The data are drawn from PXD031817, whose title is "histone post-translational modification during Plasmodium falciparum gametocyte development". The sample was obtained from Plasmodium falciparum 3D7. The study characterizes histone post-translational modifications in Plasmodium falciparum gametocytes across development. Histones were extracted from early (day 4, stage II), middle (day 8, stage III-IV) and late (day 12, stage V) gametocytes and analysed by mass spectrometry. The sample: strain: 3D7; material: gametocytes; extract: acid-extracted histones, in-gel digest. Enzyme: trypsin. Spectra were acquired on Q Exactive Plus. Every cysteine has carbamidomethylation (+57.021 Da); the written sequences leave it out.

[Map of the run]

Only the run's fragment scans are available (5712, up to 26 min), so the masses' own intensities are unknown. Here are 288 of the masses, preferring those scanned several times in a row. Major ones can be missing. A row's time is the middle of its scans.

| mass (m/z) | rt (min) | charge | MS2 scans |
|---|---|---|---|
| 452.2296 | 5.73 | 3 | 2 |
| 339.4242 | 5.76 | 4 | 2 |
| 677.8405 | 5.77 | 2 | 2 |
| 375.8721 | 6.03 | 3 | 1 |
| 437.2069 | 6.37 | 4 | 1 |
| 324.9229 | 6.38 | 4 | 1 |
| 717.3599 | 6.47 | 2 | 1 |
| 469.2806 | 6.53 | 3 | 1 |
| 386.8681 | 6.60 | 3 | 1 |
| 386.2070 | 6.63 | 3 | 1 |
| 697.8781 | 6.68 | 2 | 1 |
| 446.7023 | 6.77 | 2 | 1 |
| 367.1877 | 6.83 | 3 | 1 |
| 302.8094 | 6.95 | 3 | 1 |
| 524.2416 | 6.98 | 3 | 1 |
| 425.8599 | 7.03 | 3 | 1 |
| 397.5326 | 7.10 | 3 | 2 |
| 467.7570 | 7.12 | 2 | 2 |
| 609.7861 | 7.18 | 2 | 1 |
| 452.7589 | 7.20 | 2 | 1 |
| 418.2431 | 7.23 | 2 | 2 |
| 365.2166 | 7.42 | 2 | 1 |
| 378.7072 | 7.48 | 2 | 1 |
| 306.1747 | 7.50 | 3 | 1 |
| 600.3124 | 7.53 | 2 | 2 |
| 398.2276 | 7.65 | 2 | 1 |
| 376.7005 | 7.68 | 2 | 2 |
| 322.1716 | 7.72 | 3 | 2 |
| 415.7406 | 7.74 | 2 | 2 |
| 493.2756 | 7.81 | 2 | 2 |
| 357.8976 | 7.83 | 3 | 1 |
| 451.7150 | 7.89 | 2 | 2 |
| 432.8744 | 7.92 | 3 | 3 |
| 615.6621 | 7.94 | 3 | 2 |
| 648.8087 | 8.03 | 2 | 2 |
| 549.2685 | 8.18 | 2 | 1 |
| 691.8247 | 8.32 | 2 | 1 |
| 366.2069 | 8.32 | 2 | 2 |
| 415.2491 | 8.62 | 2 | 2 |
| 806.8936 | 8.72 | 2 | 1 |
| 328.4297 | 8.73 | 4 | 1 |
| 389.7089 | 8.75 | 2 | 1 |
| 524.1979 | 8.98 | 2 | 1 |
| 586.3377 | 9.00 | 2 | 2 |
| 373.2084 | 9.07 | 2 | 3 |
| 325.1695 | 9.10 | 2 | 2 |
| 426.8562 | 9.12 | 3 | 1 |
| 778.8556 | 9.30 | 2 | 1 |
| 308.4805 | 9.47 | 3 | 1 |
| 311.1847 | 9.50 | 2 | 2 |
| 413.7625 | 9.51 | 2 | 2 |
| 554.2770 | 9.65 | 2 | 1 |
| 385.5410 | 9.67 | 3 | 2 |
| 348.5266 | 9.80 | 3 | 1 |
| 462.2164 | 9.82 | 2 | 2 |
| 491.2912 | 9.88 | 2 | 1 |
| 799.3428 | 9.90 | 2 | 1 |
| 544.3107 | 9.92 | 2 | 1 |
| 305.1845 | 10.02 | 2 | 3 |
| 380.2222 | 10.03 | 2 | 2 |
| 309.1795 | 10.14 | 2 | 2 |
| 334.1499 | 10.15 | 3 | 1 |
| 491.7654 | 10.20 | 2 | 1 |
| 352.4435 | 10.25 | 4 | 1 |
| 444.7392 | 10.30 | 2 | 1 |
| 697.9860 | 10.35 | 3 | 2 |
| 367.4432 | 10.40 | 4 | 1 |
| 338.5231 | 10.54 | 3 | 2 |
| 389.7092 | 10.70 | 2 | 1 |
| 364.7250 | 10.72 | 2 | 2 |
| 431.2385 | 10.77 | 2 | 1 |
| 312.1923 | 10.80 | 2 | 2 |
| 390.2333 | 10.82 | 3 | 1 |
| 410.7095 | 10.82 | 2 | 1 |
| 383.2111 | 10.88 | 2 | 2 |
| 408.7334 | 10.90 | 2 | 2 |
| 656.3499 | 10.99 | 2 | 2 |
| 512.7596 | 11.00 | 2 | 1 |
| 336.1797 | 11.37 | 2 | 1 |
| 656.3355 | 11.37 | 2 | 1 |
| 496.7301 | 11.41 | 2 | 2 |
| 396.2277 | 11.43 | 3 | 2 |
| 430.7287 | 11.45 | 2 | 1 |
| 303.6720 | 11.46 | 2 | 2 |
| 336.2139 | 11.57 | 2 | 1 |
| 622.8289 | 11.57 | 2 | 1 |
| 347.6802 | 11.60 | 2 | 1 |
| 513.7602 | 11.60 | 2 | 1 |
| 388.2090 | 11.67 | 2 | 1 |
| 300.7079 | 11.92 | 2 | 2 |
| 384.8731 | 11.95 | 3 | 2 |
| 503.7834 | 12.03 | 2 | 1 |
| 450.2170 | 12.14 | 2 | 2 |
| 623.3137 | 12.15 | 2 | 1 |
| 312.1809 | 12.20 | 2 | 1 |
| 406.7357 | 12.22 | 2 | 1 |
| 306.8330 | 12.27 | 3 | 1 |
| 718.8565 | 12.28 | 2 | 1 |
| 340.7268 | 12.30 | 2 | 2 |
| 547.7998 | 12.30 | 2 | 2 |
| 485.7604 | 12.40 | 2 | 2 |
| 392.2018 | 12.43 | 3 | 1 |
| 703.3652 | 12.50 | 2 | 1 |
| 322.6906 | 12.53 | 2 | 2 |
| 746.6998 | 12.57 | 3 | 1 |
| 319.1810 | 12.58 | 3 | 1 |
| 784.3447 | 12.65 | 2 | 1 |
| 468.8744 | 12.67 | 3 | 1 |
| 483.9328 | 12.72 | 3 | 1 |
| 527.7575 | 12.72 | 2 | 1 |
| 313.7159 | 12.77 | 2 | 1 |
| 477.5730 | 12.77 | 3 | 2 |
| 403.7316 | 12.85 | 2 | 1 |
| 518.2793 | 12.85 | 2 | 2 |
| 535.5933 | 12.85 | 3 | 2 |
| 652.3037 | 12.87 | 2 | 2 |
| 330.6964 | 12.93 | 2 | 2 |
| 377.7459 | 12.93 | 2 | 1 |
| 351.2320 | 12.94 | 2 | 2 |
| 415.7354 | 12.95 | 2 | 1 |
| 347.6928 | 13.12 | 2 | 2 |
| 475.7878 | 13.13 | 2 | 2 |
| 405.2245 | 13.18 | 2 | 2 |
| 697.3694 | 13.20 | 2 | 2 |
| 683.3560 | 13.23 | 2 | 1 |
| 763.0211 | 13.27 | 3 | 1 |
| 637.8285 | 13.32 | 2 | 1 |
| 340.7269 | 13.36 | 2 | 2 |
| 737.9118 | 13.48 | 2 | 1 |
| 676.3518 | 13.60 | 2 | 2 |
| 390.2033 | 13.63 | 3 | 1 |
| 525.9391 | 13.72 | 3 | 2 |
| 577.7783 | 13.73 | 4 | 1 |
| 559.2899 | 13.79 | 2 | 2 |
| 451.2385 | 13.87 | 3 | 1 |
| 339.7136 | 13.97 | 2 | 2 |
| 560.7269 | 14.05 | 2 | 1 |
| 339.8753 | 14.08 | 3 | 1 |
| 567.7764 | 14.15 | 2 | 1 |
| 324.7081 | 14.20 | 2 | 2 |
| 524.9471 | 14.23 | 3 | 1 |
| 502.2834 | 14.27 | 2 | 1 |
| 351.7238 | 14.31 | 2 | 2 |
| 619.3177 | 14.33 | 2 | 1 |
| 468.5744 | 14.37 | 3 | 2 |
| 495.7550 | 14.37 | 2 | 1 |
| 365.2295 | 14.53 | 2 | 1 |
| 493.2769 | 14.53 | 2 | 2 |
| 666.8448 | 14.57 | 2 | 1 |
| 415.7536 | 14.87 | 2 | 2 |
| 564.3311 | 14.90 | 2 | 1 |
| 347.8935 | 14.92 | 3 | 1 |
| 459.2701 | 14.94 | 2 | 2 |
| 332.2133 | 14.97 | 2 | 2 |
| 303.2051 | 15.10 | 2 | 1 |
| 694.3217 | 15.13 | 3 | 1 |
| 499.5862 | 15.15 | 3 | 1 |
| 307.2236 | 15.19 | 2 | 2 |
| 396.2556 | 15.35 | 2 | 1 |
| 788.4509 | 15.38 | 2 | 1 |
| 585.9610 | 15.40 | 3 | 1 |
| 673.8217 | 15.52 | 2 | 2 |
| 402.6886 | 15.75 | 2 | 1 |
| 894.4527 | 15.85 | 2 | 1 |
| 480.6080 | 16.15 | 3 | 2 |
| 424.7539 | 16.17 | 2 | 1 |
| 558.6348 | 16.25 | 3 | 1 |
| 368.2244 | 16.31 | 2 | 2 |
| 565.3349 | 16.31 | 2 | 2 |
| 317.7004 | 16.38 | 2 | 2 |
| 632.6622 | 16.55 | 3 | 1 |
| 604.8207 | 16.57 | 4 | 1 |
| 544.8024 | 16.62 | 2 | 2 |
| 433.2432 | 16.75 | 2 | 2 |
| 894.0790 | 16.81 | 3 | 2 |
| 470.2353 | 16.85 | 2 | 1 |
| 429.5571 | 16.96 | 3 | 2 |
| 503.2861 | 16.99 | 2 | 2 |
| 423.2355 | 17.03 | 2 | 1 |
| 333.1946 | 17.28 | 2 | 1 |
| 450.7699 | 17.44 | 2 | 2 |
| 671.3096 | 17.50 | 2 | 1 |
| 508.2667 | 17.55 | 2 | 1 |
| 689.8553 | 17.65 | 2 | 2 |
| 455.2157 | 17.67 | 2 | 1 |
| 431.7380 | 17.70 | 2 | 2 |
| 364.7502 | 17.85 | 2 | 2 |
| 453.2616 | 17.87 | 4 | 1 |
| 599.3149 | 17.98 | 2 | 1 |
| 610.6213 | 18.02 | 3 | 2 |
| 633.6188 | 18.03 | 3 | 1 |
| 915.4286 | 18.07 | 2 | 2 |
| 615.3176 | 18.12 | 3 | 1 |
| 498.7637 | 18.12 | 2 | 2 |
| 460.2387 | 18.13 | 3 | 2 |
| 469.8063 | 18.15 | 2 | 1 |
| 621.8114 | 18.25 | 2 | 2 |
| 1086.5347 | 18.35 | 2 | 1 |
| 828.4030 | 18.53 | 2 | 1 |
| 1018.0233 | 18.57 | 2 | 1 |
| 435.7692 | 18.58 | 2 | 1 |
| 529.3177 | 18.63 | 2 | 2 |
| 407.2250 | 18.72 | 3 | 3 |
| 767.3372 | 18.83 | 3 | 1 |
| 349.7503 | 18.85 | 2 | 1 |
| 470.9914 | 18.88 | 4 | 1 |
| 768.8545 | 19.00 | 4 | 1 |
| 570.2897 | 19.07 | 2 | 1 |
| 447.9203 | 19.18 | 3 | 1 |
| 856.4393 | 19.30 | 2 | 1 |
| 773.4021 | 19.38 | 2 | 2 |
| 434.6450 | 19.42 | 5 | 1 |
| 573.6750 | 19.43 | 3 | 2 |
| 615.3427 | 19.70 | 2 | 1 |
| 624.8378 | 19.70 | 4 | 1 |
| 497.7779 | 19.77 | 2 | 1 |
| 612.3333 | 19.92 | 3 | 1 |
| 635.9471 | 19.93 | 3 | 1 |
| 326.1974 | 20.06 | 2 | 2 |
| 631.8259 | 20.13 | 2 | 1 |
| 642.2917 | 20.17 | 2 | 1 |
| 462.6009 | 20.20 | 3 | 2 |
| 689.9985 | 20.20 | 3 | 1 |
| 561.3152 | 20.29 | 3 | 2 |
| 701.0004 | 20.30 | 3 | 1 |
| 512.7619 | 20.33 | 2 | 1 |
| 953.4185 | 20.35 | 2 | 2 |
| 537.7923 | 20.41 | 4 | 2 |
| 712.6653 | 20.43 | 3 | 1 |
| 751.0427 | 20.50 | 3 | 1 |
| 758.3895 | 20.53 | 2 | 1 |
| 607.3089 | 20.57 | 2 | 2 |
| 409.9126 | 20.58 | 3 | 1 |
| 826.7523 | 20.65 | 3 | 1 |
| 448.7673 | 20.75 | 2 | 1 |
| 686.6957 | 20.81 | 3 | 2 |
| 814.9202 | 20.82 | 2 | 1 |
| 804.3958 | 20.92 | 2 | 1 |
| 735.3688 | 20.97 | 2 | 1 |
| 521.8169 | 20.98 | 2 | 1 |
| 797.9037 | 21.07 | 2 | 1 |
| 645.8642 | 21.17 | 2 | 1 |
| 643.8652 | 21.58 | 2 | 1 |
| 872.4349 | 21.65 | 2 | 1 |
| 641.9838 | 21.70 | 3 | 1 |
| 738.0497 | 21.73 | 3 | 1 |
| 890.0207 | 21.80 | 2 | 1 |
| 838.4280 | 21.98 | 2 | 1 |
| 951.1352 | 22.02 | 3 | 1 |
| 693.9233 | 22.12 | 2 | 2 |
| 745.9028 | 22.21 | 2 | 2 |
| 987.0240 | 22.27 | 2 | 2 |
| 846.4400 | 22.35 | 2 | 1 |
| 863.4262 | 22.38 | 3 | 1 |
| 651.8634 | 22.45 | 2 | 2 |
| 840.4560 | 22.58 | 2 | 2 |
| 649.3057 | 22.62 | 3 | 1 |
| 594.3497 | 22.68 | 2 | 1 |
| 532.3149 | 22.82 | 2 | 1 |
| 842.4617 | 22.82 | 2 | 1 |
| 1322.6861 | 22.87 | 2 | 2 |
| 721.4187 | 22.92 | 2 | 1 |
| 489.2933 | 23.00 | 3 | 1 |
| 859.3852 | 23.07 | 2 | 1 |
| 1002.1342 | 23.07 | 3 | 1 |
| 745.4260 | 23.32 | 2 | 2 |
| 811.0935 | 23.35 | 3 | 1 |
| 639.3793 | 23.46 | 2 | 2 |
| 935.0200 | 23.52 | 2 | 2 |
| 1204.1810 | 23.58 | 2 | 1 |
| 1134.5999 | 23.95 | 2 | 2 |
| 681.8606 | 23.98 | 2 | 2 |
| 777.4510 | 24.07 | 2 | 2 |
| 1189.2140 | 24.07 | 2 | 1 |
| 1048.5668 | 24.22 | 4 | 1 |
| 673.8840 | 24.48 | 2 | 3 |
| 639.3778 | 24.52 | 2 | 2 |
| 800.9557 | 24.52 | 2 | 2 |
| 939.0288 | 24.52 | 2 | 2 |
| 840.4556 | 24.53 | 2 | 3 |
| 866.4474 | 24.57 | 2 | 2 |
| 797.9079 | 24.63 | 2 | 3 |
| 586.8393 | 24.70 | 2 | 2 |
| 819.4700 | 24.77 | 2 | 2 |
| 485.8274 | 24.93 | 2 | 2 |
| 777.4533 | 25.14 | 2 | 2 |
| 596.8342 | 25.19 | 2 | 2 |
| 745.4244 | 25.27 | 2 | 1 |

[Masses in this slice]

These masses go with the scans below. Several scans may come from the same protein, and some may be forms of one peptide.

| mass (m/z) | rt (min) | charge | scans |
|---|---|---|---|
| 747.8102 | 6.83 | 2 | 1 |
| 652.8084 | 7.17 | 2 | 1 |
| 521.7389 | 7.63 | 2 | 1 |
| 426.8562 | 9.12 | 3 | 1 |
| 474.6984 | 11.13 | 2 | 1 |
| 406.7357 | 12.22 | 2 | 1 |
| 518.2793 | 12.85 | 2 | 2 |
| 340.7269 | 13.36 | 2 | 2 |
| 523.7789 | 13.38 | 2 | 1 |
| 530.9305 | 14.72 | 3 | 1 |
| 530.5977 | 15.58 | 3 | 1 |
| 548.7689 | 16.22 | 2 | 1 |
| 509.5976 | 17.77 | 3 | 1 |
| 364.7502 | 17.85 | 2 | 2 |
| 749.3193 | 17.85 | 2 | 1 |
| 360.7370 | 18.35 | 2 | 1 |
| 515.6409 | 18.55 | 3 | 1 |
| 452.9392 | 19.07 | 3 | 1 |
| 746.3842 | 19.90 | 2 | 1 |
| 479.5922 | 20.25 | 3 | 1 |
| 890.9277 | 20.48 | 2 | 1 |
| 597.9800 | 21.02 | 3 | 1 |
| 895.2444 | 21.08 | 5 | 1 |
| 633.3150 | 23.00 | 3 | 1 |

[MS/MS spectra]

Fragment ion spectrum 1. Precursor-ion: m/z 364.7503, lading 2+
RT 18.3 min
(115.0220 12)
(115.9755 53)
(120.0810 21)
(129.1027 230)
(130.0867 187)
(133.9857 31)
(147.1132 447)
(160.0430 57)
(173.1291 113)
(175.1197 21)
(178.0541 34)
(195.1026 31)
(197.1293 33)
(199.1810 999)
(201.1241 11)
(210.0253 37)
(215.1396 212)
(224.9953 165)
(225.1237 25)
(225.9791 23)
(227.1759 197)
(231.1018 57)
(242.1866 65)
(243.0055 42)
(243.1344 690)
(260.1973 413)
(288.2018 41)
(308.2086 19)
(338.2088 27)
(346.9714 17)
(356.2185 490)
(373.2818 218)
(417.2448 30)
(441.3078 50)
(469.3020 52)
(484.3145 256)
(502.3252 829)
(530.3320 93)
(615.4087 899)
Fragment ions: none made
First choice: unknown

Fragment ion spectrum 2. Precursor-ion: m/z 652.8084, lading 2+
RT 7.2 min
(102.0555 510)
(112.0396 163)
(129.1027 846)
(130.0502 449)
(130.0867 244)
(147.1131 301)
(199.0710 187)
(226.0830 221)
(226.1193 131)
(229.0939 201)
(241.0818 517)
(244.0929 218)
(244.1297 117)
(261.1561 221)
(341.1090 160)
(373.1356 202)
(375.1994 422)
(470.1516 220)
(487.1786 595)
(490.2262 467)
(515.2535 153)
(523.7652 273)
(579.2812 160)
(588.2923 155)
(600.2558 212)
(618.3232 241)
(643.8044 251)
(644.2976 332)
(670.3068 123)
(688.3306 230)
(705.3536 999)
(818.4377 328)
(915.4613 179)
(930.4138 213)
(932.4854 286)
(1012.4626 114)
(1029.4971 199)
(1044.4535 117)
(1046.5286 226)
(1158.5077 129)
Fragment ions: 147.11: y1 | 261.16: y2 | 375.20: y3 | 490.23: y4 | 618.32: y5 | 705.35: y6 | 818.44: y7 | 932.49: y8 | 1046.53: y9 | 523.77: y9++ | 588.29: y10++ | 130.05: b1 | 373.14: b3 | 487.18: b4 | 930.41: b8 | 1044.45: b9 | 1158.51: b10 | 129.10: y1-H2O | 130.09: y1-NH3 | 244.13: y2-NH3 | 688.33: y6-NH3 | 915.46: y8-NH3 | 1029.50: y9-NH3 | 515.25: y9-NH3++ | 579.28: y10-H2O++ | 241.08: b2-H2O | 470.15: b4-NH3 | 102.06: a1 | 643.80: prec-H2O++ | 644.30: prec-NH3++ | 226.08: int(EN-H2O) | 229.09: int(NN) | 244.09: int(EN)
First choice: [Acetyl]-SENNLSKDNNK [very high]
From: Small heat shock protein, putative (PF3D7_1304500, Q8IES0)

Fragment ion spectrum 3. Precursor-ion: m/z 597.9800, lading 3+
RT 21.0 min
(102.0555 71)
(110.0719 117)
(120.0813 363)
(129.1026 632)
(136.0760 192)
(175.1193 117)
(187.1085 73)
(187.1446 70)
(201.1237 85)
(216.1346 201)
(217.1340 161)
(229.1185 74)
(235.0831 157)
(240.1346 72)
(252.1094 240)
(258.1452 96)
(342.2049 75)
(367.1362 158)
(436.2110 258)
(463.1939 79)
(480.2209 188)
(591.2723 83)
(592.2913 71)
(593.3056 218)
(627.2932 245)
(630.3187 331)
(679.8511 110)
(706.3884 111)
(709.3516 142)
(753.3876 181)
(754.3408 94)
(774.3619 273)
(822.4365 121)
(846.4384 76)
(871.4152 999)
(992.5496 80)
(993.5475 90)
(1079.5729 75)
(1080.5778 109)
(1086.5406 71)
Fragment ions: 175.12: y1 | 627.29: y5 | 774.36: y6 | 871.42: y7 | 436.21: y7++ | 1086.54: y9 | 252.11: b2 | 367.14: b3 | 480.22: b4 | 593.31: b5 | 706.39: b6 | 235.08: b2-NH3 | 463.19: b4-NH3 | 201.12: int(LS) | 216.13: int(SK) | 229.12: int(DL) | 342.20: int(DLL) | 110.07: Imm-H | 120.08: Imm-F
First choice: NHDLLLSKPFSSMFR [very high]
From: Small heat shock protein, putative (PF3D7_1304500, Q8IES0)

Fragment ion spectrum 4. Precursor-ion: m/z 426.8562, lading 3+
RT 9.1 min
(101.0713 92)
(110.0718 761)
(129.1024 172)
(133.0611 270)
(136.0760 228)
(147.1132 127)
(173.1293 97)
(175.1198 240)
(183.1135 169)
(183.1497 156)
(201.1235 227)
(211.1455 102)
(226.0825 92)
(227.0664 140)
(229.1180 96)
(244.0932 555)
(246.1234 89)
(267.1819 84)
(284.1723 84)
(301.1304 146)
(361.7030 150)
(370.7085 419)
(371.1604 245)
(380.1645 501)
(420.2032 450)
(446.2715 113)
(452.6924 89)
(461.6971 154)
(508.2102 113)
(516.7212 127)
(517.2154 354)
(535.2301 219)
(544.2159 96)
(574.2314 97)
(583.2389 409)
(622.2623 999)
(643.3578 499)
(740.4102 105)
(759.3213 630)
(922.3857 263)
Fragment ions: 175.12: y1 | 420.20: y3 | 535.23: y4 | 622.26: y5 | 759.32: y6 | 380.16: y6++ | 922.39: y7 | 461.70: y7++ | 583.24: y9++ | 229.12: b2 | 517.22: y4-H2O | 371.16: y6-H2O++ | 452.69: y7-H2O++ | 516.72: y8-H2O++ | 574.23: y9-H2O++ | 544.22: b9-NH3++ | 201.12: a2 | 244.09: int(DQ) | 301.13: int(YH) | 101.07: Imm-Q | 110.07: Imm-H | 136.08: Imm-Y
First choice: LDQYHSDMNR [very high]
From: Small heat shock protein, putative (PF3D7_1304500, Q8IES0)

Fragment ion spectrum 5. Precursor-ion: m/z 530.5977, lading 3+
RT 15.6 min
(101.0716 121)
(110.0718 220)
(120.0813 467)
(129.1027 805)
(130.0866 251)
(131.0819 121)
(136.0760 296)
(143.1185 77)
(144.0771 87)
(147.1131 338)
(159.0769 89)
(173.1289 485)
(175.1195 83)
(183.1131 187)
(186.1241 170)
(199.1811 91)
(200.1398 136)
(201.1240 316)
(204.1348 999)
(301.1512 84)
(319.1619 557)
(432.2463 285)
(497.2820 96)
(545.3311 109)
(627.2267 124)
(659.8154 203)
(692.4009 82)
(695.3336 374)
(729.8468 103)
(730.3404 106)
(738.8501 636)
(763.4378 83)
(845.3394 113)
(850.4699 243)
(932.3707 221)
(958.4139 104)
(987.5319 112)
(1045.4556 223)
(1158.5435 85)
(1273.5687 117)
Fragment ions: 147.11: y1 | 204.13: y2 | 319.16: y3 | 432.25: y4 | 545.33: y5 | 692.40: y6 | 763.44: y7 | 850.47: y8 | 987.53: y9 | 659.82: y12++ | 695.33: y13++ | 738.85: y14++ | 201.12: b2 | 1045.46: b10 | 1158.54: b11 | 129.10: y1-H2O | 130.09: y1-NH3 | 186.12: y2-H2O | 301.15: y3-H2O | 729.85: y14-H2O++ | 730.34: y14-NH3++ | 183.11: b2-H2O | 173.13: a2 | 131.08: int(SA-CO) | 159.08: int(SA) | 110.07: Imm-H | 120.08: Imm-F
First choice: ISAGCNHSAFIIDGK [very high]
From: UVB-resistance protein UVR8 homologue (PF3D7_1137400, Q8IHZ1)

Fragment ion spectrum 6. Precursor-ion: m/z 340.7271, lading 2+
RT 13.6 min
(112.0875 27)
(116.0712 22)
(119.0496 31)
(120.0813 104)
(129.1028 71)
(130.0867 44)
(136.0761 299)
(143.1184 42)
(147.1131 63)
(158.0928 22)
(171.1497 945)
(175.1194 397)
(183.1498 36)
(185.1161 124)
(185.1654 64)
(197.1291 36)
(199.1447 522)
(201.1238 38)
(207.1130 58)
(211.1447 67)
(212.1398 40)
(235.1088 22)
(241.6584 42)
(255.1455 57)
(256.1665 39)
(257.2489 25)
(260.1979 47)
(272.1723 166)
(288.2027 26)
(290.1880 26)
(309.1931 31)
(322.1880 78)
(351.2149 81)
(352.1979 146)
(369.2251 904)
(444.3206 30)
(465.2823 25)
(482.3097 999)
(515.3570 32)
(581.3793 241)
Fragment ions: none made
First choice: unknown

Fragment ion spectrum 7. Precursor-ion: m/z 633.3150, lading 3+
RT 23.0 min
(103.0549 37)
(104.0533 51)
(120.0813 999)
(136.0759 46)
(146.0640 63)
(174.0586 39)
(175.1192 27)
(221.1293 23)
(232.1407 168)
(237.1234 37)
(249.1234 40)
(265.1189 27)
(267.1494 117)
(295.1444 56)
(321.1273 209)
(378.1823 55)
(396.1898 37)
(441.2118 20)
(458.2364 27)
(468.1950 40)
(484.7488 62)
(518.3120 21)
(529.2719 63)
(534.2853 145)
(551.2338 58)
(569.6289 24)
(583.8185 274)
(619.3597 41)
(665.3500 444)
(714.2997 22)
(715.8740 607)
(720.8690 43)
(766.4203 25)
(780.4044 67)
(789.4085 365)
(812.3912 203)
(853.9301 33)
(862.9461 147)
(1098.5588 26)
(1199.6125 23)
Fragment ions: 175.12: y1 | 232.14: y2 | 458.24: y4 | 529.27: y5 | 812.39: y8 | 484.75: y9++ | 534.29: y10++ | 583.82: y11++ | 665.35: y12++ | 715.87: y13++ | 789.41: y14++ | 862.95: y15++ | 174.06: b1 | 321.13: b2 | 468.20: b3 | 441.21: y4-NH3 | 780.40: y14-H2O++ | 853.93: y15-H2O++ | 551.23: b4-H2O | 714.30: b5-H2O | 146.06: a1 | 221.13: int(FT-CO) | 237.12: int(TY-CO) | 249.12: int(FT) | 265.12: int(TY) | 267.15: int(FF-CO) | 295.14: int(FF) | 378.18: int(FFT-H2O) | 396.19: int(FFT) | 518.31: int(YVVR) | 104.05: Imm-M | 120.08: Imm-F | 136.08: Imm-Y
First choice: [Acetyl]-MFFTYVVRPGEAPEGR [very high]
From: Glideosome associated protein with multiple membrane spans 1 (PF3D7_1323700, Q8IE80)

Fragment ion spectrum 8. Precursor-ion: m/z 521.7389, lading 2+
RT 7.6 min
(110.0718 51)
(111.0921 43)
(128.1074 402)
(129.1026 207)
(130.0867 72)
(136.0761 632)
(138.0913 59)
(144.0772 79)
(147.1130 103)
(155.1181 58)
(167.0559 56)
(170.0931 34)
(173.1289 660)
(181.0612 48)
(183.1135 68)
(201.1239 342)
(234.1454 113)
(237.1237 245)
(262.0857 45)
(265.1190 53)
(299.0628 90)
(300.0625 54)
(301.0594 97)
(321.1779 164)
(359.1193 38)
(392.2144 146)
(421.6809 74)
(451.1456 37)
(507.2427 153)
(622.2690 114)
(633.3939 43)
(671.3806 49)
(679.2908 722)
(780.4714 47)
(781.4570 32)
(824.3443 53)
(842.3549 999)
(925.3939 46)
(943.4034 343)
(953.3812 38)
Fragment ions: 147.11: y1 | 234.15: y2 | 321.18: y3 | 392.21: y4 | 507.24: y5 | 622.27: y6 | 679.29: y7 | 842.35: y8 | 421.68: y8++ | 943.40: y9 | 201.12: b2 | 129.10: y1-H2O | 130.09: y1-NH3 | 824.34: y8-H2O | 925.39: y9-H2O | 183.11: b2-H2O | 173.13: a2 | 237.12: int(TY-CO) | 265.12: int(TY) | 359.12: int(GDDA) | 451.15: int(YGDD) | 136.08: Imm-Y
First choice: VTYGDDASSK [very high]
From: Major facilitator superfamily-related transporter, putative (PF3D7_1129900, Q8II64)

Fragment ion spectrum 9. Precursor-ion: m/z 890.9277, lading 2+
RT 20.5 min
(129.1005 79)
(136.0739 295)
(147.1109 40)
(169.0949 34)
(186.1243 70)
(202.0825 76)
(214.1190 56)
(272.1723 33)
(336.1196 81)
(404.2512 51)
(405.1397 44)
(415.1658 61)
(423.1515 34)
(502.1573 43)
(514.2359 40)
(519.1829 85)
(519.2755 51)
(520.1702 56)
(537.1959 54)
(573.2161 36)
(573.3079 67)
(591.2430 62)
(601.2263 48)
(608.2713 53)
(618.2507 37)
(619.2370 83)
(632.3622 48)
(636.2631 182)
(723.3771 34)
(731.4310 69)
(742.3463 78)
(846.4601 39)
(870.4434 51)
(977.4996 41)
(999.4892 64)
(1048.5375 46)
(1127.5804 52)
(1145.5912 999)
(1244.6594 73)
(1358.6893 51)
Fragment ions: 147.11: y1 | 404.25: y3 | 519.28: y4 | 632.36: y5 | 731.43: y6 | 846.46: y7 | 977.50: y8 | 1048.54: y9 | 1145.59: y10 | 1244.66: y11 | 1358.69: y12 | 723.38: y13++ | 336.12: b3 | 423.15: b4 | 537.20: b5 | 636.26: b6 | 1127.58: y10-H2O | 405.14: b4-H2O | 519.18: b5-H2O | 520.17: b5-NH3 | 618.25: b6-H2O | 619.24: b6-NH3 | 608.27: a6 | 186.12: int(NV-CO) | 202.08: int(SN) | 214.12: int(NV) | 415.17: int(PAMD) | 514.24: int(PAMDV) | 136.07: Imm-Y
First choice: DGYSNVPAMDVLDKEK [very high]
From: Small heat shock protein, putative (PF3D7_1304500, Q8IES0)

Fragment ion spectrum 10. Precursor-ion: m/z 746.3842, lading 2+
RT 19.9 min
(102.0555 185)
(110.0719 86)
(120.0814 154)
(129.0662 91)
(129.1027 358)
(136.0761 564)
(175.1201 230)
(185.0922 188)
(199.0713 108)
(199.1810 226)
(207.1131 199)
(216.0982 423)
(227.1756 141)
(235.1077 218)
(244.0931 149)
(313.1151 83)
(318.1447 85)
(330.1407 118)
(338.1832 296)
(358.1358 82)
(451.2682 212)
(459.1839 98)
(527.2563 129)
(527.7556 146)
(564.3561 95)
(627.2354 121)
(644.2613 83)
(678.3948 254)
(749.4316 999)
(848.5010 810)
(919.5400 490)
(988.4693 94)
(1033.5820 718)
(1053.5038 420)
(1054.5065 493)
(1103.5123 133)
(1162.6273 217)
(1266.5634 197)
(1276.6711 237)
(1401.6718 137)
Fragment ions: 175.12: y1 | 338.18: y2 | 451.27: y3 | 564.36: y4 | 678.39: y5 | 749.43: y6 | 848.50: y7 | 919.54: y8 | 1033.58: y9 | 1162.63: y10 | 1276.67: y11 | 216.10: b2 | 330.14: b3 | 459.18: b4 | 644.26: b6 | 199.07: b2-NH3 | 313.12: b3-NH3 | 627.24: b6-NH3 | 199.18: int(II-CO) | 227.18: int(II) | 244.09: int(NE) | 358.14: int(NNE) | 102.06: Imm-E | 136.08: Imm-Y
First choice: TNNENAVANIIYR [very high]
From: Haloacid dehalogenase-like hydrolase, putative (PF3D7_1226100, Q8I5F6)

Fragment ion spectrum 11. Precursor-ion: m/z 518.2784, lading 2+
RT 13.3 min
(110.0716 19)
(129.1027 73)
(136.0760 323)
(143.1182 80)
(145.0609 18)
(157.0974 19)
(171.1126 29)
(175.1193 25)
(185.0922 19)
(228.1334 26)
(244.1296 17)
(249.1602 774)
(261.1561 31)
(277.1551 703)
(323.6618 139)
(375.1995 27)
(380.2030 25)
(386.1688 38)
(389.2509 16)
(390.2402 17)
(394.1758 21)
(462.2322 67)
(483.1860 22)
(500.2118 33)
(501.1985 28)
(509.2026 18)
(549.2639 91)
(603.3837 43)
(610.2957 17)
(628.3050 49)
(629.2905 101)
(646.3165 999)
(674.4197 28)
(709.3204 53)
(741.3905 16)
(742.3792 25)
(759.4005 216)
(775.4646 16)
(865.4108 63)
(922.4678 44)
Fragment ions: 261.16: y2 | 375.20: y3 | 462.23: y4 | 549.26: y5 | 646.32: y6 | 323.66: y6++ | 759.40: y7 | 380.20: y7++ | 922.47: y8 | 277.16: b2 | 390.24: b3 | 129.10: y1-H2O | 244.13: y2-NH3 | 628.31: y6-H2O | 629.29: y6-NH3 | 741.39: y7-H2O | 742.38: y7-NH3 | 249.16: a2 | 157.10: int(PS-CO) | 185.09: int(PS) | 386.17: int(PSSN) | 500.21: int(PSSNN) | 136.08: Imm-Y
First choice: IYIPSSNNK [very high]
From: Haloacid dehalogenase-like hydrolase, putative (PF3D7_1226100, Q8I5F6)

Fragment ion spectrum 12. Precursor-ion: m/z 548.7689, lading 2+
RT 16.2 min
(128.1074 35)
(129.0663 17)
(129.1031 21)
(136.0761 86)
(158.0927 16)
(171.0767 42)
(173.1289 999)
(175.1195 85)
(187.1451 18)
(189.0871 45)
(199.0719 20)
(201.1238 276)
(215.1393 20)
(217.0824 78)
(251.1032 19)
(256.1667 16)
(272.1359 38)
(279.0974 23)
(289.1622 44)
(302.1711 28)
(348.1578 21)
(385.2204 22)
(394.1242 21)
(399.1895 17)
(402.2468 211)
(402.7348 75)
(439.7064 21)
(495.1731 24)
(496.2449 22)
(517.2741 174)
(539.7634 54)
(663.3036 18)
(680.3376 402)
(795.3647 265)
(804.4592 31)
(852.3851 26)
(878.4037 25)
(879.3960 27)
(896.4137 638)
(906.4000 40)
Fragment ions: 175.12: y1 | 289.16: y2 | 402.25: y3 | 517.27: y4 | 680.34: y5 | 795.36: y6 | 896.41: y7 | 201.12: b2 | 302.17: b3 | 158.09: y1-NH3 | 272.14: y2-NH3 | 385.22: y3-NH3 | 878.40: y7-H2O | 439.71: y7-H2O++ | 496.24: y8-H2O++ | 399.19: b4-H2O | 173.13: a2 | 539.76: prec-H2O++ | 187.15: int(LT-CO) | 189.09: int(TD-CO) | 199.07: int(TD-H2O) | 215.14: int(LT) | 217.08: int(TD) | 251.10: int(DY-CO) | 279.10: int(DY) | 394.12: int(DYD) | 495.17: int(TDYD) | 136.08: Imm-Y
First choice: SLTDYDINR [very high]
From: Small heat shock protein, putative (PF3D7_1304500, Q8IES0)

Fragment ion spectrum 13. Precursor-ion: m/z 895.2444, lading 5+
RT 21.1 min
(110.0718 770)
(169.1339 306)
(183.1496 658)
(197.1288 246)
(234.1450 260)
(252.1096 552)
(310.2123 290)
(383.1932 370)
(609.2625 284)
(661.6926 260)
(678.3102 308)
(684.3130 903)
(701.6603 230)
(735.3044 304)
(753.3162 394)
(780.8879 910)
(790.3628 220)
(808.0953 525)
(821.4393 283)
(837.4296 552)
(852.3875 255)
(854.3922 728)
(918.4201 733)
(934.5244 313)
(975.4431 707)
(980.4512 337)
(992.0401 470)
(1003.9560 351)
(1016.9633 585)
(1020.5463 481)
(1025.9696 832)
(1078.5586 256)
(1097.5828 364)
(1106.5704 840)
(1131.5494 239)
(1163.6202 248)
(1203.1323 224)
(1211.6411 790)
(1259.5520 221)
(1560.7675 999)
Fragment ions: none made
First choice: unidentified

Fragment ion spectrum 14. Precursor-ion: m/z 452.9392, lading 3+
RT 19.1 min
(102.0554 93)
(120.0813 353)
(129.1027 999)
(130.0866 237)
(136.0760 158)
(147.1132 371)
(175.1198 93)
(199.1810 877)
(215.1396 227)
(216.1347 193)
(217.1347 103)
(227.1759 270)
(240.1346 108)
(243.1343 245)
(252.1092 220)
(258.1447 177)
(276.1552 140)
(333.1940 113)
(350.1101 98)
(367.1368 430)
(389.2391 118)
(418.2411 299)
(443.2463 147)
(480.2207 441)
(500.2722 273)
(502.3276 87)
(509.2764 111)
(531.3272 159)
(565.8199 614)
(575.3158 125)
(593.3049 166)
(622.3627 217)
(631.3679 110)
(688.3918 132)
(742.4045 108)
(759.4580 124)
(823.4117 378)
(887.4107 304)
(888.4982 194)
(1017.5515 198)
Fragment ions: 147.11: y1 | 276.16: y2 | 389.24: y3 | 502.33: y4 | 631.37: y5 | 759.46: y6 | 888.50: y7 | 1017.55: y8 | 509.28: y8++ | 565.82: y9++ | 622.36: y10++ | 227.18: b2 | 129.10: y1-H2O | 130.09: y1-NH3 | 258.14: y2-H2O | 500.27: y8-H2O++ | 199.18: a2 | 215.14: int(LE-CO) | 243.13: int(LE) | 102.06: Imm-E
First choice: LLLEEKEILEK [very high]
From: Cytochrome c oxidase subunit ApiCOX30, putative (PF3D7_0915700, Q8I2Z5)

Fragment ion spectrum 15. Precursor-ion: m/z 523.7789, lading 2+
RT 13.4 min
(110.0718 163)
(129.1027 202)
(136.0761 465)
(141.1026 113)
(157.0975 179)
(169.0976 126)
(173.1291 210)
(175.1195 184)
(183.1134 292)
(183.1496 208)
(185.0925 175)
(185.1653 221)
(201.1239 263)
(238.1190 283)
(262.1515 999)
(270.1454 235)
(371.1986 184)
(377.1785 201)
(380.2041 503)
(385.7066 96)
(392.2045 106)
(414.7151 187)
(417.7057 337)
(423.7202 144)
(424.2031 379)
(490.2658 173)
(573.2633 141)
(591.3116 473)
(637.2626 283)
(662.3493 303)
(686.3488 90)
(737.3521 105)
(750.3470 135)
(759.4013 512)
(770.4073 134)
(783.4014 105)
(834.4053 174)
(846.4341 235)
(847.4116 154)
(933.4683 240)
Fragment ions: 737.35: y6 | 834.41: y7 | 417.71: y7++ | 933.47: y8 | 129.10: y1-H2O | 770.41: y7-CH4SO | 385.71: y7-CH4SO++ | 185.17: a2
First choice: IVPSIDQM[Oxidation]K [low]
From: Cytochrome c oxidase subunit ApiCOX19, putative (PF3D7_1402200, Q8IM67), if the peptide is right

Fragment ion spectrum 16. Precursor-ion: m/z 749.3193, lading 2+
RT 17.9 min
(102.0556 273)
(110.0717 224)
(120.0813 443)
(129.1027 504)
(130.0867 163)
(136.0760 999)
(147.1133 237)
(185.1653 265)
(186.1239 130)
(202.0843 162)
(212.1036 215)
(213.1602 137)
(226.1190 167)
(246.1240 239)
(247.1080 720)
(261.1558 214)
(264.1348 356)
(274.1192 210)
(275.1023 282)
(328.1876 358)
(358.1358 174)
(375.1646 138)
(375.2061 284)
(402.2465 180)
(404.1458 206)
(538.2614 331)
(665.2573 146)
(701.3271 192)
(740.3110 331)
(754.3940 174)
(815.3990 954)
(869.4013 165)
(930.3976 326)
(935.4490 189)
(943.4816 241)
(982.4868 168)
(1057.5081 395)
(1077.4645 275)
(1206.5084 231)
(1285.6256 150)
Fragment ions: 147.11: y1 | 261.16: y2 | 538.26: y4 | 701.33: y5 | 930.40: y7 | 1077.46: y8 | 1206.51: y9 | 129.10: y1-H2O | 130.09: y1-NH3 | 274.12: b2-H2O | 275.10: b2-NH3 | 404.15: b3-NH3 | 665.26: b5-H2O | 264.13: a2 | 740.31: prec-H2O++ | 102.06: Imm-E | 120.08: Imm-F | 136.08: Imm-Y
First choice: QYEFDNYYNNK [very high]
From: Major facilitator superfamily-related transporter, putative (PF3D7_1129900, Q8II64)

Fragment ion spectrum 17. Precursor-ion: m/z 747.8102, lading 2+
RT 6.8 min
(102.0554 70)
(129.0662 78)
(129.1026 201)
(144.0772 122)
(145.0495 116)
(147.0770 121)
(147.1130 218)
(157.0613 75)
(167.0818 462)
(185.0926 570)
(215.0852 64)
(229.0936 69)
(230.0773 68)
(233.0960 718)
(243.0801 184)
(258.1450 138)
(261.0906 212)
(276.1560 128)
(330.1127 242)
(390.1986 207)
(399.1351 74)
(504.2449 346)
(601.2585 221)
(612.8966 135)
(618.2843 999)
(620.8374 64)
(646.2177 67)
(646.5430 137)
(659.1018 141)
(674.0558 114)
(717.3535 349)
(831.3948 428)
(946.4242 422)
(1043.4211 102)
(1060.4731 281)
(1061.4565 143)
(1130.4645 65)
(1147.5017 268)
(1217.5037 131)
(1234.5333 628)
Fragment ions: 147.11: y1 | 276.16: y2 | 390.20: y3 | 504.24: y4 | 618.28: y5 | 717.35: y6 | 831.39: y7 | 946.42: y8 | 1060.47: y9 | 1147.50: y10 | 1234.53: y11 | 261.09: b2 | 129.10: y1-H2O | 258.15: y2-H2O | 601.26: y5-NH3 | 1130.46: y10-NH3 | 1217.50: y11-NH3 | 243.08: b2-H2O | 330.11: b3-H2O | 646.22: b6-H2O | 102.06: a1 | 233.10: a2 | 229.09: int(NN) | 230.08: int(ND)
First choice: EMSSNDNVNNNEK [very high]
From: Major facilitator superfamily-related transporter, putative (PF3D7_1129900, Q8II64)

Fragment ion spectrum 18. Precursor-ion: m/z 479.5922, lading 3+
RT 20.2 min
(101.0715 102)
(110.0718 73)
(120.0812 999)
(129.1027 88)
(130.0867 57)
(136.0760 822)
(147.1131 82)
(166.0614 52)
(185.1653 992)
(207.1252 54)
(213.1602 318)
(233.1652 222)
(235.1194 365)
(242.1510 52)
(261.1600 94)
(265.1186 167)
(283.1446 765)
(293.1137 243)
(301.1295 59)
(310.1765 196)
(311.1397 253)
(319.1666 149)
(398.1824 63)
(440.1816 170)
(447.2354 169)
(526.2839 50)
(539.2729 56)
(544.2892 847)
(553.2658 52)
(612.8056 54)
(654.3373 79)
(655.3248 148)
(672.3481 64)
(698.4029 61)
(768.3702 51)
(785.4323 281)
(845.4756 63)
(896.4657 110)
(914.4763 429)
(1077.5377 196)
Fragment ions: 147.11: y1 | 310.18: y2 | 447.24: y3 | 544.29: y4 | 672.35: y5 | 785.43: y6 | 914.48: y7 | 1077.54: y8 | 539.27: y8++ | 612.81: y9++ | 213.16: b2 | 129.10: y1-H2O | 130.09: y1-NH3 | 655.32: y5-NH3 | 896.47: y7-H2O | 185.17: a2 | 207.13: int(PH-CO) | 233.17: int(LF-CO) | 235.12: int(PH) | 242.15: int(LQ) | 261.16: int(LF) | 265.12: int(YE-CO) | 283.14: int(FY-CO) | 293.11: int(YE) | 301.13: int(HY) | 311.14: int(FY) | 398.18: int(PHY) | 440.18: int(FYE) | 553.27: int(LFYE) | 101.07: Imm-Q | 110.07: Imm-H | 120.08: Imm-F | 136.08: Imm-Y
First choice: VLFYELQPHYK [very high]
From: Haloacid dehalogenase-like hydrolase, putative (PF3D7_1226100, Q8I5F6)

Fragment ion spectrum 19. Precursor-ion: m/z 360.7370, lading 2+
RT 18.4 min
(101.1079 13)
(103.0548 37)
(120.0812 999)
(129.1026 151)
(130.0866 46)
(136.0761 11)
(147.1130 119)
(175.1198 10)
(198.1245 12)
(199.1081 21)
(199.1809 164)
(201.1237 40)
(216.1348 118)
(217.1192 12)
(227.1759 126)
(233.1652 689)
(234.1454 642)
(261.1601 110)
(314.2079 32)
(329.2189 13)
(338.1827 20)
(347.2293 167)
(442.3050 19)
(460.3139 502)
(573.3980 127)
Fragment ions: none made
First choice: unidentified

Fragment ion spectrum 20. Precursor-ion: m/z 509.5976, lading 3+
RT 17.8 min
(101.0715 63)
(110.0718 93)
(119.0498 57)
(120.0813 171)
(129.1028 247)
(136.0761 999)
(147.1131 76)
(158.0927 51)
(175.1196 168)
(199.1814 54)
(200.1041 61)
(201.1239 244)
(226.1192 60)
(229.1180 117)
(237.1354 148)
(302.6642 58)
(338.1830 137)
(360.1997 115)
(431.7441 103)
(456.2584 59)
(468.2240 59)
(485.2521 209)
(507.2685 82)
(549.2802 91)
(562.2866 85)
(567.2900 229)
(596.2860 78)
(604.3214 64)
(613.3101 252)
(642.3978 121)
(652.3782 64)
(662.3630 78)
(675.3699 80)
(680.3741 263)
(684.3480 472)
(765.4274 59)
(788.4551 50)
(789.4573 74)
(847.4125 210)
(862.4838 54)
Fragment ions: 175.12: y1 | 485.25: y3 | 613.31: y4 | 684.35: y5 | 847.41: y6 | 237.14: b2 | 338.18: b3 | 567.29: b5 | 680.37: b6 | 158.09: y1-NH3 | 468.22: y3-NH3 | 596.29: y4-NH3 | 549.28: b5-H2O | 662.36: b6-H2O | 652.38: a6 | 200.10: int(AQ) | 101.07: Imm-Q | 110.07: Imm-H | 120.08: Imm-F | 136.08: Imm-Y
First choice: VHTTQLYAQFYR [very high]
From: Haloacid dehalogenase-like hydrolase, putative (PF3D7_1226100, Q8I5F6)

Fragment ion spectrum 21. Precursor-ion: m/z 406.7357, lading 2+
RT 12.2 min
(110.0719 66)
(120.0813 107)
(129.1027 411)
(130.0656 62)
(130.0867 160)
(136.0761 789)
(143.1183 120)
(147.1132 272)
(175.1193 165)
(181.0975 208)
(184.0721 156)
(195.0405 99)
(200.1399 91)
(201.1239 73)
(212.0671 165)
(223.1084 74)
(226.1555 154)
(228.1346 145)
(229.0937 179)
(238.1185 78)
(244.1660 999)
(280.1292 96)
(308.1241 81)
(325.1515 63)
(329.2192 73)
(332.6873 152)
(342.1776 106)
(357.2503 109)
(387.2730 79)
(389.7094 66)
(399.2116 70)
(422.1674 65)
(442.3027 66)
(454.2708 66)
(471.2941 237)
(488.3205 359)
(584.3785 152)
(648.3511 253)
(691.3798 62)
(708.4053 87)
Fragment ions: 147.11: y1 | 244.17: y2 | 357.25: y3 | 471.29: y4 | 584.38: y5 | 229.09: b2 | 342.18: b3 | 129.10: y1-H2O | 130.09: y1-NH3 | 226.16: y2-H2O | 454.27: y4-NH3 | 212.07: b2-NH3 | 325.15: b3-NH3 | 648.35: b6-H2O | 200.14: int(NI-CO) | 228.13: int(NI)
First choice: NNINIPK [high]
From: UVB-resistance protein UVR8 homologue (PF3D7_1137400, Q8IHZ1)

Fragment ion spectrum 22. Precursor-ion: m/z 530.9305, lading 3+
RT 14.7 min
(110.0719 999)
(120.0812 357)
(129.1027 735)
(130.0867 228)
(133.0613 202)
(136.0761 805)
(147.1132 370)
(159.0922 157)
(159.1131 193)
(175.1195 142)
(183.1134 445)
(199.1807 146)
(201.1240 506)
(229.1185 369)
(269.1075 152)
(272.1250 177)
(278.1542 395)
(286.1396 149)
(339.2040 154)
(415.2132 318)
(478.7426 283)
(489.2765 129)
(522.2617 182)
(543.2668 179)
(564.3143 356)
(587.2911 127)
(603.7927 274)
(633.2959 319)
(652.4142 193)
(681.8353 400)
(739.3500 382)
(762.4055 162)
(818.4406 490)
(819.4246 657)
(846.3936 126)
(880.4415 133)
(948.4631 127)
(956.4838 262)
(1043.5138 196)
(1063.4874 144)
Fragment ions: 147.11: y1 | 278.15: y2 | 415.21: y3 | 762.41: y6 | 819.42: y7 | 956.48: y8 | 478.74: y8++ | 1043.51: y9 | 522.26: y9++ | 603.79: y10++ | 681.84: y12++ | 739.35: y13++ | 229.12: b2 | 286.14: b3 | 1063.49: b10 | 129.10: y1-H2O | 130.09: y1-NH3 | 201.12: a2 | 269.11: int(HM) | 272.13: int(DGV) | 110.07: Imm-H | 136.08: Imm-Y
First choice: LDGVYSHGAYIHMK [very high]
From: Haloacid dehalogenase-like hydrolase, putative (PF3D7_1226100, Q8I5F6)

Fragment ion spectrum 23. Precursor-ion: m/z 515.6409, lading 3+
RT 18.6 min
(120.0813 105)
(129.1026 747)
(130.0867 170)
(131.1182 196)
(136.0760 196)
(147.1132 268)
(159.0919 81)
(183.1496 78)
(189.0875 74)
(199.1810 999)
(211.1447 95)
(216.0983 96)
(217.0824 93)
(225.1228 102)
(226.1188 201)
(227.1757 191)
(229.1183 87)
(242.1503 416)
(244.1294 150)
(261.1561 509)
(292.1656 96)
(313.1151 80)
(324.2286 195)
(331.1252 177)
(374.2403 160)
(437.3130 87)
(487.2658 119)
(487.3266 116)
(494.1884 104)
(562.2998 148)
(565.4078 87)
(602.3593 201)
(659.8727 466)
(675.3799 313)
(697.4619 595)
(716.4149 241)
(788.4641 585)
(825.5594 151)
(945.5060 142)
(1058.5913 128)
Fragment ions: 147.11: y1 | 261.16: y2 | 374.24: y3 | 487.33: y4 | 697.46: y6 | 825.56: y7 | 602.36: y10++ | 659.87: y11++ | 716.41: y12++ | 227.18: b2 | 945.51: b8 | 1058.59: b9 | 129.10: y1-H2O | 130.09: y1-NH3 | 244.13: y2-NH3 | 199.18: a2 | 183.15: int(PI-CO) | 189.09: int(DT-CO) | 211.14: int(PI) | 216.10: int(TN) | 217.08: int(DT) | 229.12: int(ID) | 292.17: int(YK) | 313.12: int(DTN-H2O) | 324.23: int(PIL) | 331.13: int(DTN) | 437.31: int(PILI) | 494.19: int(DTNY) | 136.08: Imm-Y
First choice: IIDTNYKPILINK [very high]
From: Haloacid dehalogenase-like hydrolase, putative (PF3D7_1226100, Q8I5F6)

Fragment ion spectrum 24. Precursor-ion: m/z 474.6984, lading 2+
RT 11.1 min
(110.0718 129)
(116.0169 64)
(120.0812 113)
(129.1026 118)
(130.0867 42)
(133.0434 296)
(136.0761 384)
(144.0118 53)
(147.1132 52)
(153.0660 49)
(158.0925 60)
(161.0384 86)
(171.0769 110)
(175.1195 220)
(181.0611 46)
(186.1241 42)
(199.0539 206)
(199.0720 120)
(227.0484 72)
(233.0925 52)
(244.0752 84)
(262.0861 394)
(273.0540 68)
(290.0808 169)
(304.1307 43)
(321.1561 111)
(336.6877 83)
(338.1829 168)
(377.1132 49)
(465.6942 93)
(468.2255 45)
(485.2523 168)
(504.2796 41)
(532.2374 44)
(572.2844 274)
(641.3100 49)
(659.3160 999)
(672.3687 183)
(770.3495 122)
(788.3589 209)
Fragment ions: 175.12: y1 | 338.18: y2 | 485.25: y3 | 572.28: y4 | 659.32: y5 | 788.36: y6 | 290.08: b2 | 377.11: b3 | 158.09: y1-NH3 | 321.16: y2-NH3 | 468.23: y3-NH3 | 641.31: y5-H2O | 770.35: y6-H2O | 133.04: a1 | 262.09: a2 | 465.69: prec-H2O++ | 120.08: Imm-F | 136.08: Imm-Y
First choice: CESSFYR [very high]
From: Small heat shock protein, putative (PF3D7_1304500, Q8IES0)

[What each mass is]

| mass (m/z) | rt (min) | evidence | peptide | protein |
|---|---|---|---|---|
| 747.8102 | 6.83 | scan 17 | EMSSNDNVNNNEK | Major facilitator superfamily-related transporter, putative (Q8II64) |
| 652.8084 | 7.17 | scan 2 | [Acetyl]-SENNLSKDNNK | Small heat shock protein, putative (Q8IES0) |
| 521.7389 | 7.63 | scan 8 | VTYGDDASSK | Major facilitator superfamily-related transporter, putative (Q8II64) |
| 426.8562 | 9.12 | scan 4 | LDQYHSDMNR | Small heat shock protein, putative (Q8IES0) |
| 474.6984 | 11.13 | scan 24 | CESSFYR | Small heat shock protein, putative (Q8IES0) |
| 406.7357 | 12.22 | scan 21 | NNINIPK | UVB-resistance protein UVR8 homologue (Q8IHZ1) |
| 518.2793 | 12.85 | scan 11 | IYIPSSNNK | Haloacid dehalogenase-like hydrolase, putative (Q8I5F6) |
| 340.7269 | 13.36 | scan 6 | no label | - |
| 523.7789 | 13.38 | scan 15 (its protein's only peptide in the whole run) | IVPSIDQM[Oxidation]K (only a guess) | Cytochrome c oxidase subunit ApiCOX19, putative (Q8IM67), if the peptide is right (rests on one peptide) |
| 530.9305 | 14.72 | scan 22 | LDGVYSHGAYIHMK | Haloacid dehalogenase-like hydrolase, putative (Q8I5F6) |
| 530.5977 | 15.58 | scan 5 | ISAGCNHSAFIIDGK | UVB-resistance protein UVR8 homologue (Q8IHZ1) |
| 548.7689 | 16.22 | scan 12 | SLTDYDINR | Small heat shock protein, putative (Q8IES0) |
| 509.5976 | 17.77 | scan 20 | VHTTQLYAQFYR | Haloacid dehalogenase-like hydrolase, putative (Q8I5F6) |
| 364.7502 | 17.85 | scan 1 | no label | - |
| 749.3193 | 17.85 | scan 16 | QYEFDNYYNNK | Major facilitator superfamily-related transporter, putative (Q8II64) |
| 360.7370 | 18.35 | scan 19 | no label | - |
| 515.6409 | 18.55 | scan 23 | IIDTNYKPILINK | Haloacid dehalogenase-like hydrolase, putative (Q8I5F6) |
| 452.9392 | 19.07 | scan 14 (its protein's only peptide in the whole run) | LLLEEKEILEK | Cytochrome c oxidase subunit ApiCOX30, putative (Q8I2Z5) (rests on one peptide) |
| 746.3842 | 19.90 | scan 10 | TNNENAVANIIYR | Haloacid dehalogenase-like hydrolase, putative (Q8I5F6) |
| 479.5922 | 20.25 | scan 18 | VLFYELQPHYK | Haloacid dehalogenase-like hydrolase, putative (Q8I5F6) |
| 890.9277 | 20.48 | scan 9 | DGYSNVPAMDVLDKEK | Small heat shock protein, putative (Q8IES0) |
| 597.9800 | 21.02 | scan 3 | NHDLLLSKPFSSMFR | Small heat shock protein, putative (Q8IES0) |
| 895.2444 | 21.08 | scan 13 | no label | - |
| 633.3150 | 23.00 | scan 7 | [Acetyl]-MFFTYVVRPGEAPEGR | Glideosome associated protein with multiple membrane spans 1 (Q8IE80) |

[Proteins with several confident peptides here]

- Scans 2, 3, 4, 9, 12 and 24: 6 peptides of Small heat shock protein, putative (PF3D7_1304500, Q8IES0). These scans cover residues 2-12, 39-48, 71-79, 82-96, 98-113 and 163-169 of its 211 residues.
- Scans 5 and 21: 2 peptides of UVB-resistance protein UVR8 homologue (PF3D7_1137400, Q8IHZ1). These scans cover residues 77-91 and 172-178 of its 425 residues.
- Scans 8, 16 and 17: 3 peptides of Major facilitator superfamily-related transporter, putative (PF3D7_1129900, Q8II64). These scans cover residues 32-44, 296-306 and 600-609 of its 609 residues.
- Scans 10, 11, 18, 20, 22 and 23: 6 peptides of Haloacid dehalogenase-like hydrolase, putative (PF3D7_1226100, Q8I5F6). These scans cover residues 84-97, 166-178, 210-229, 240-251 and 297-309 of its 316 residues.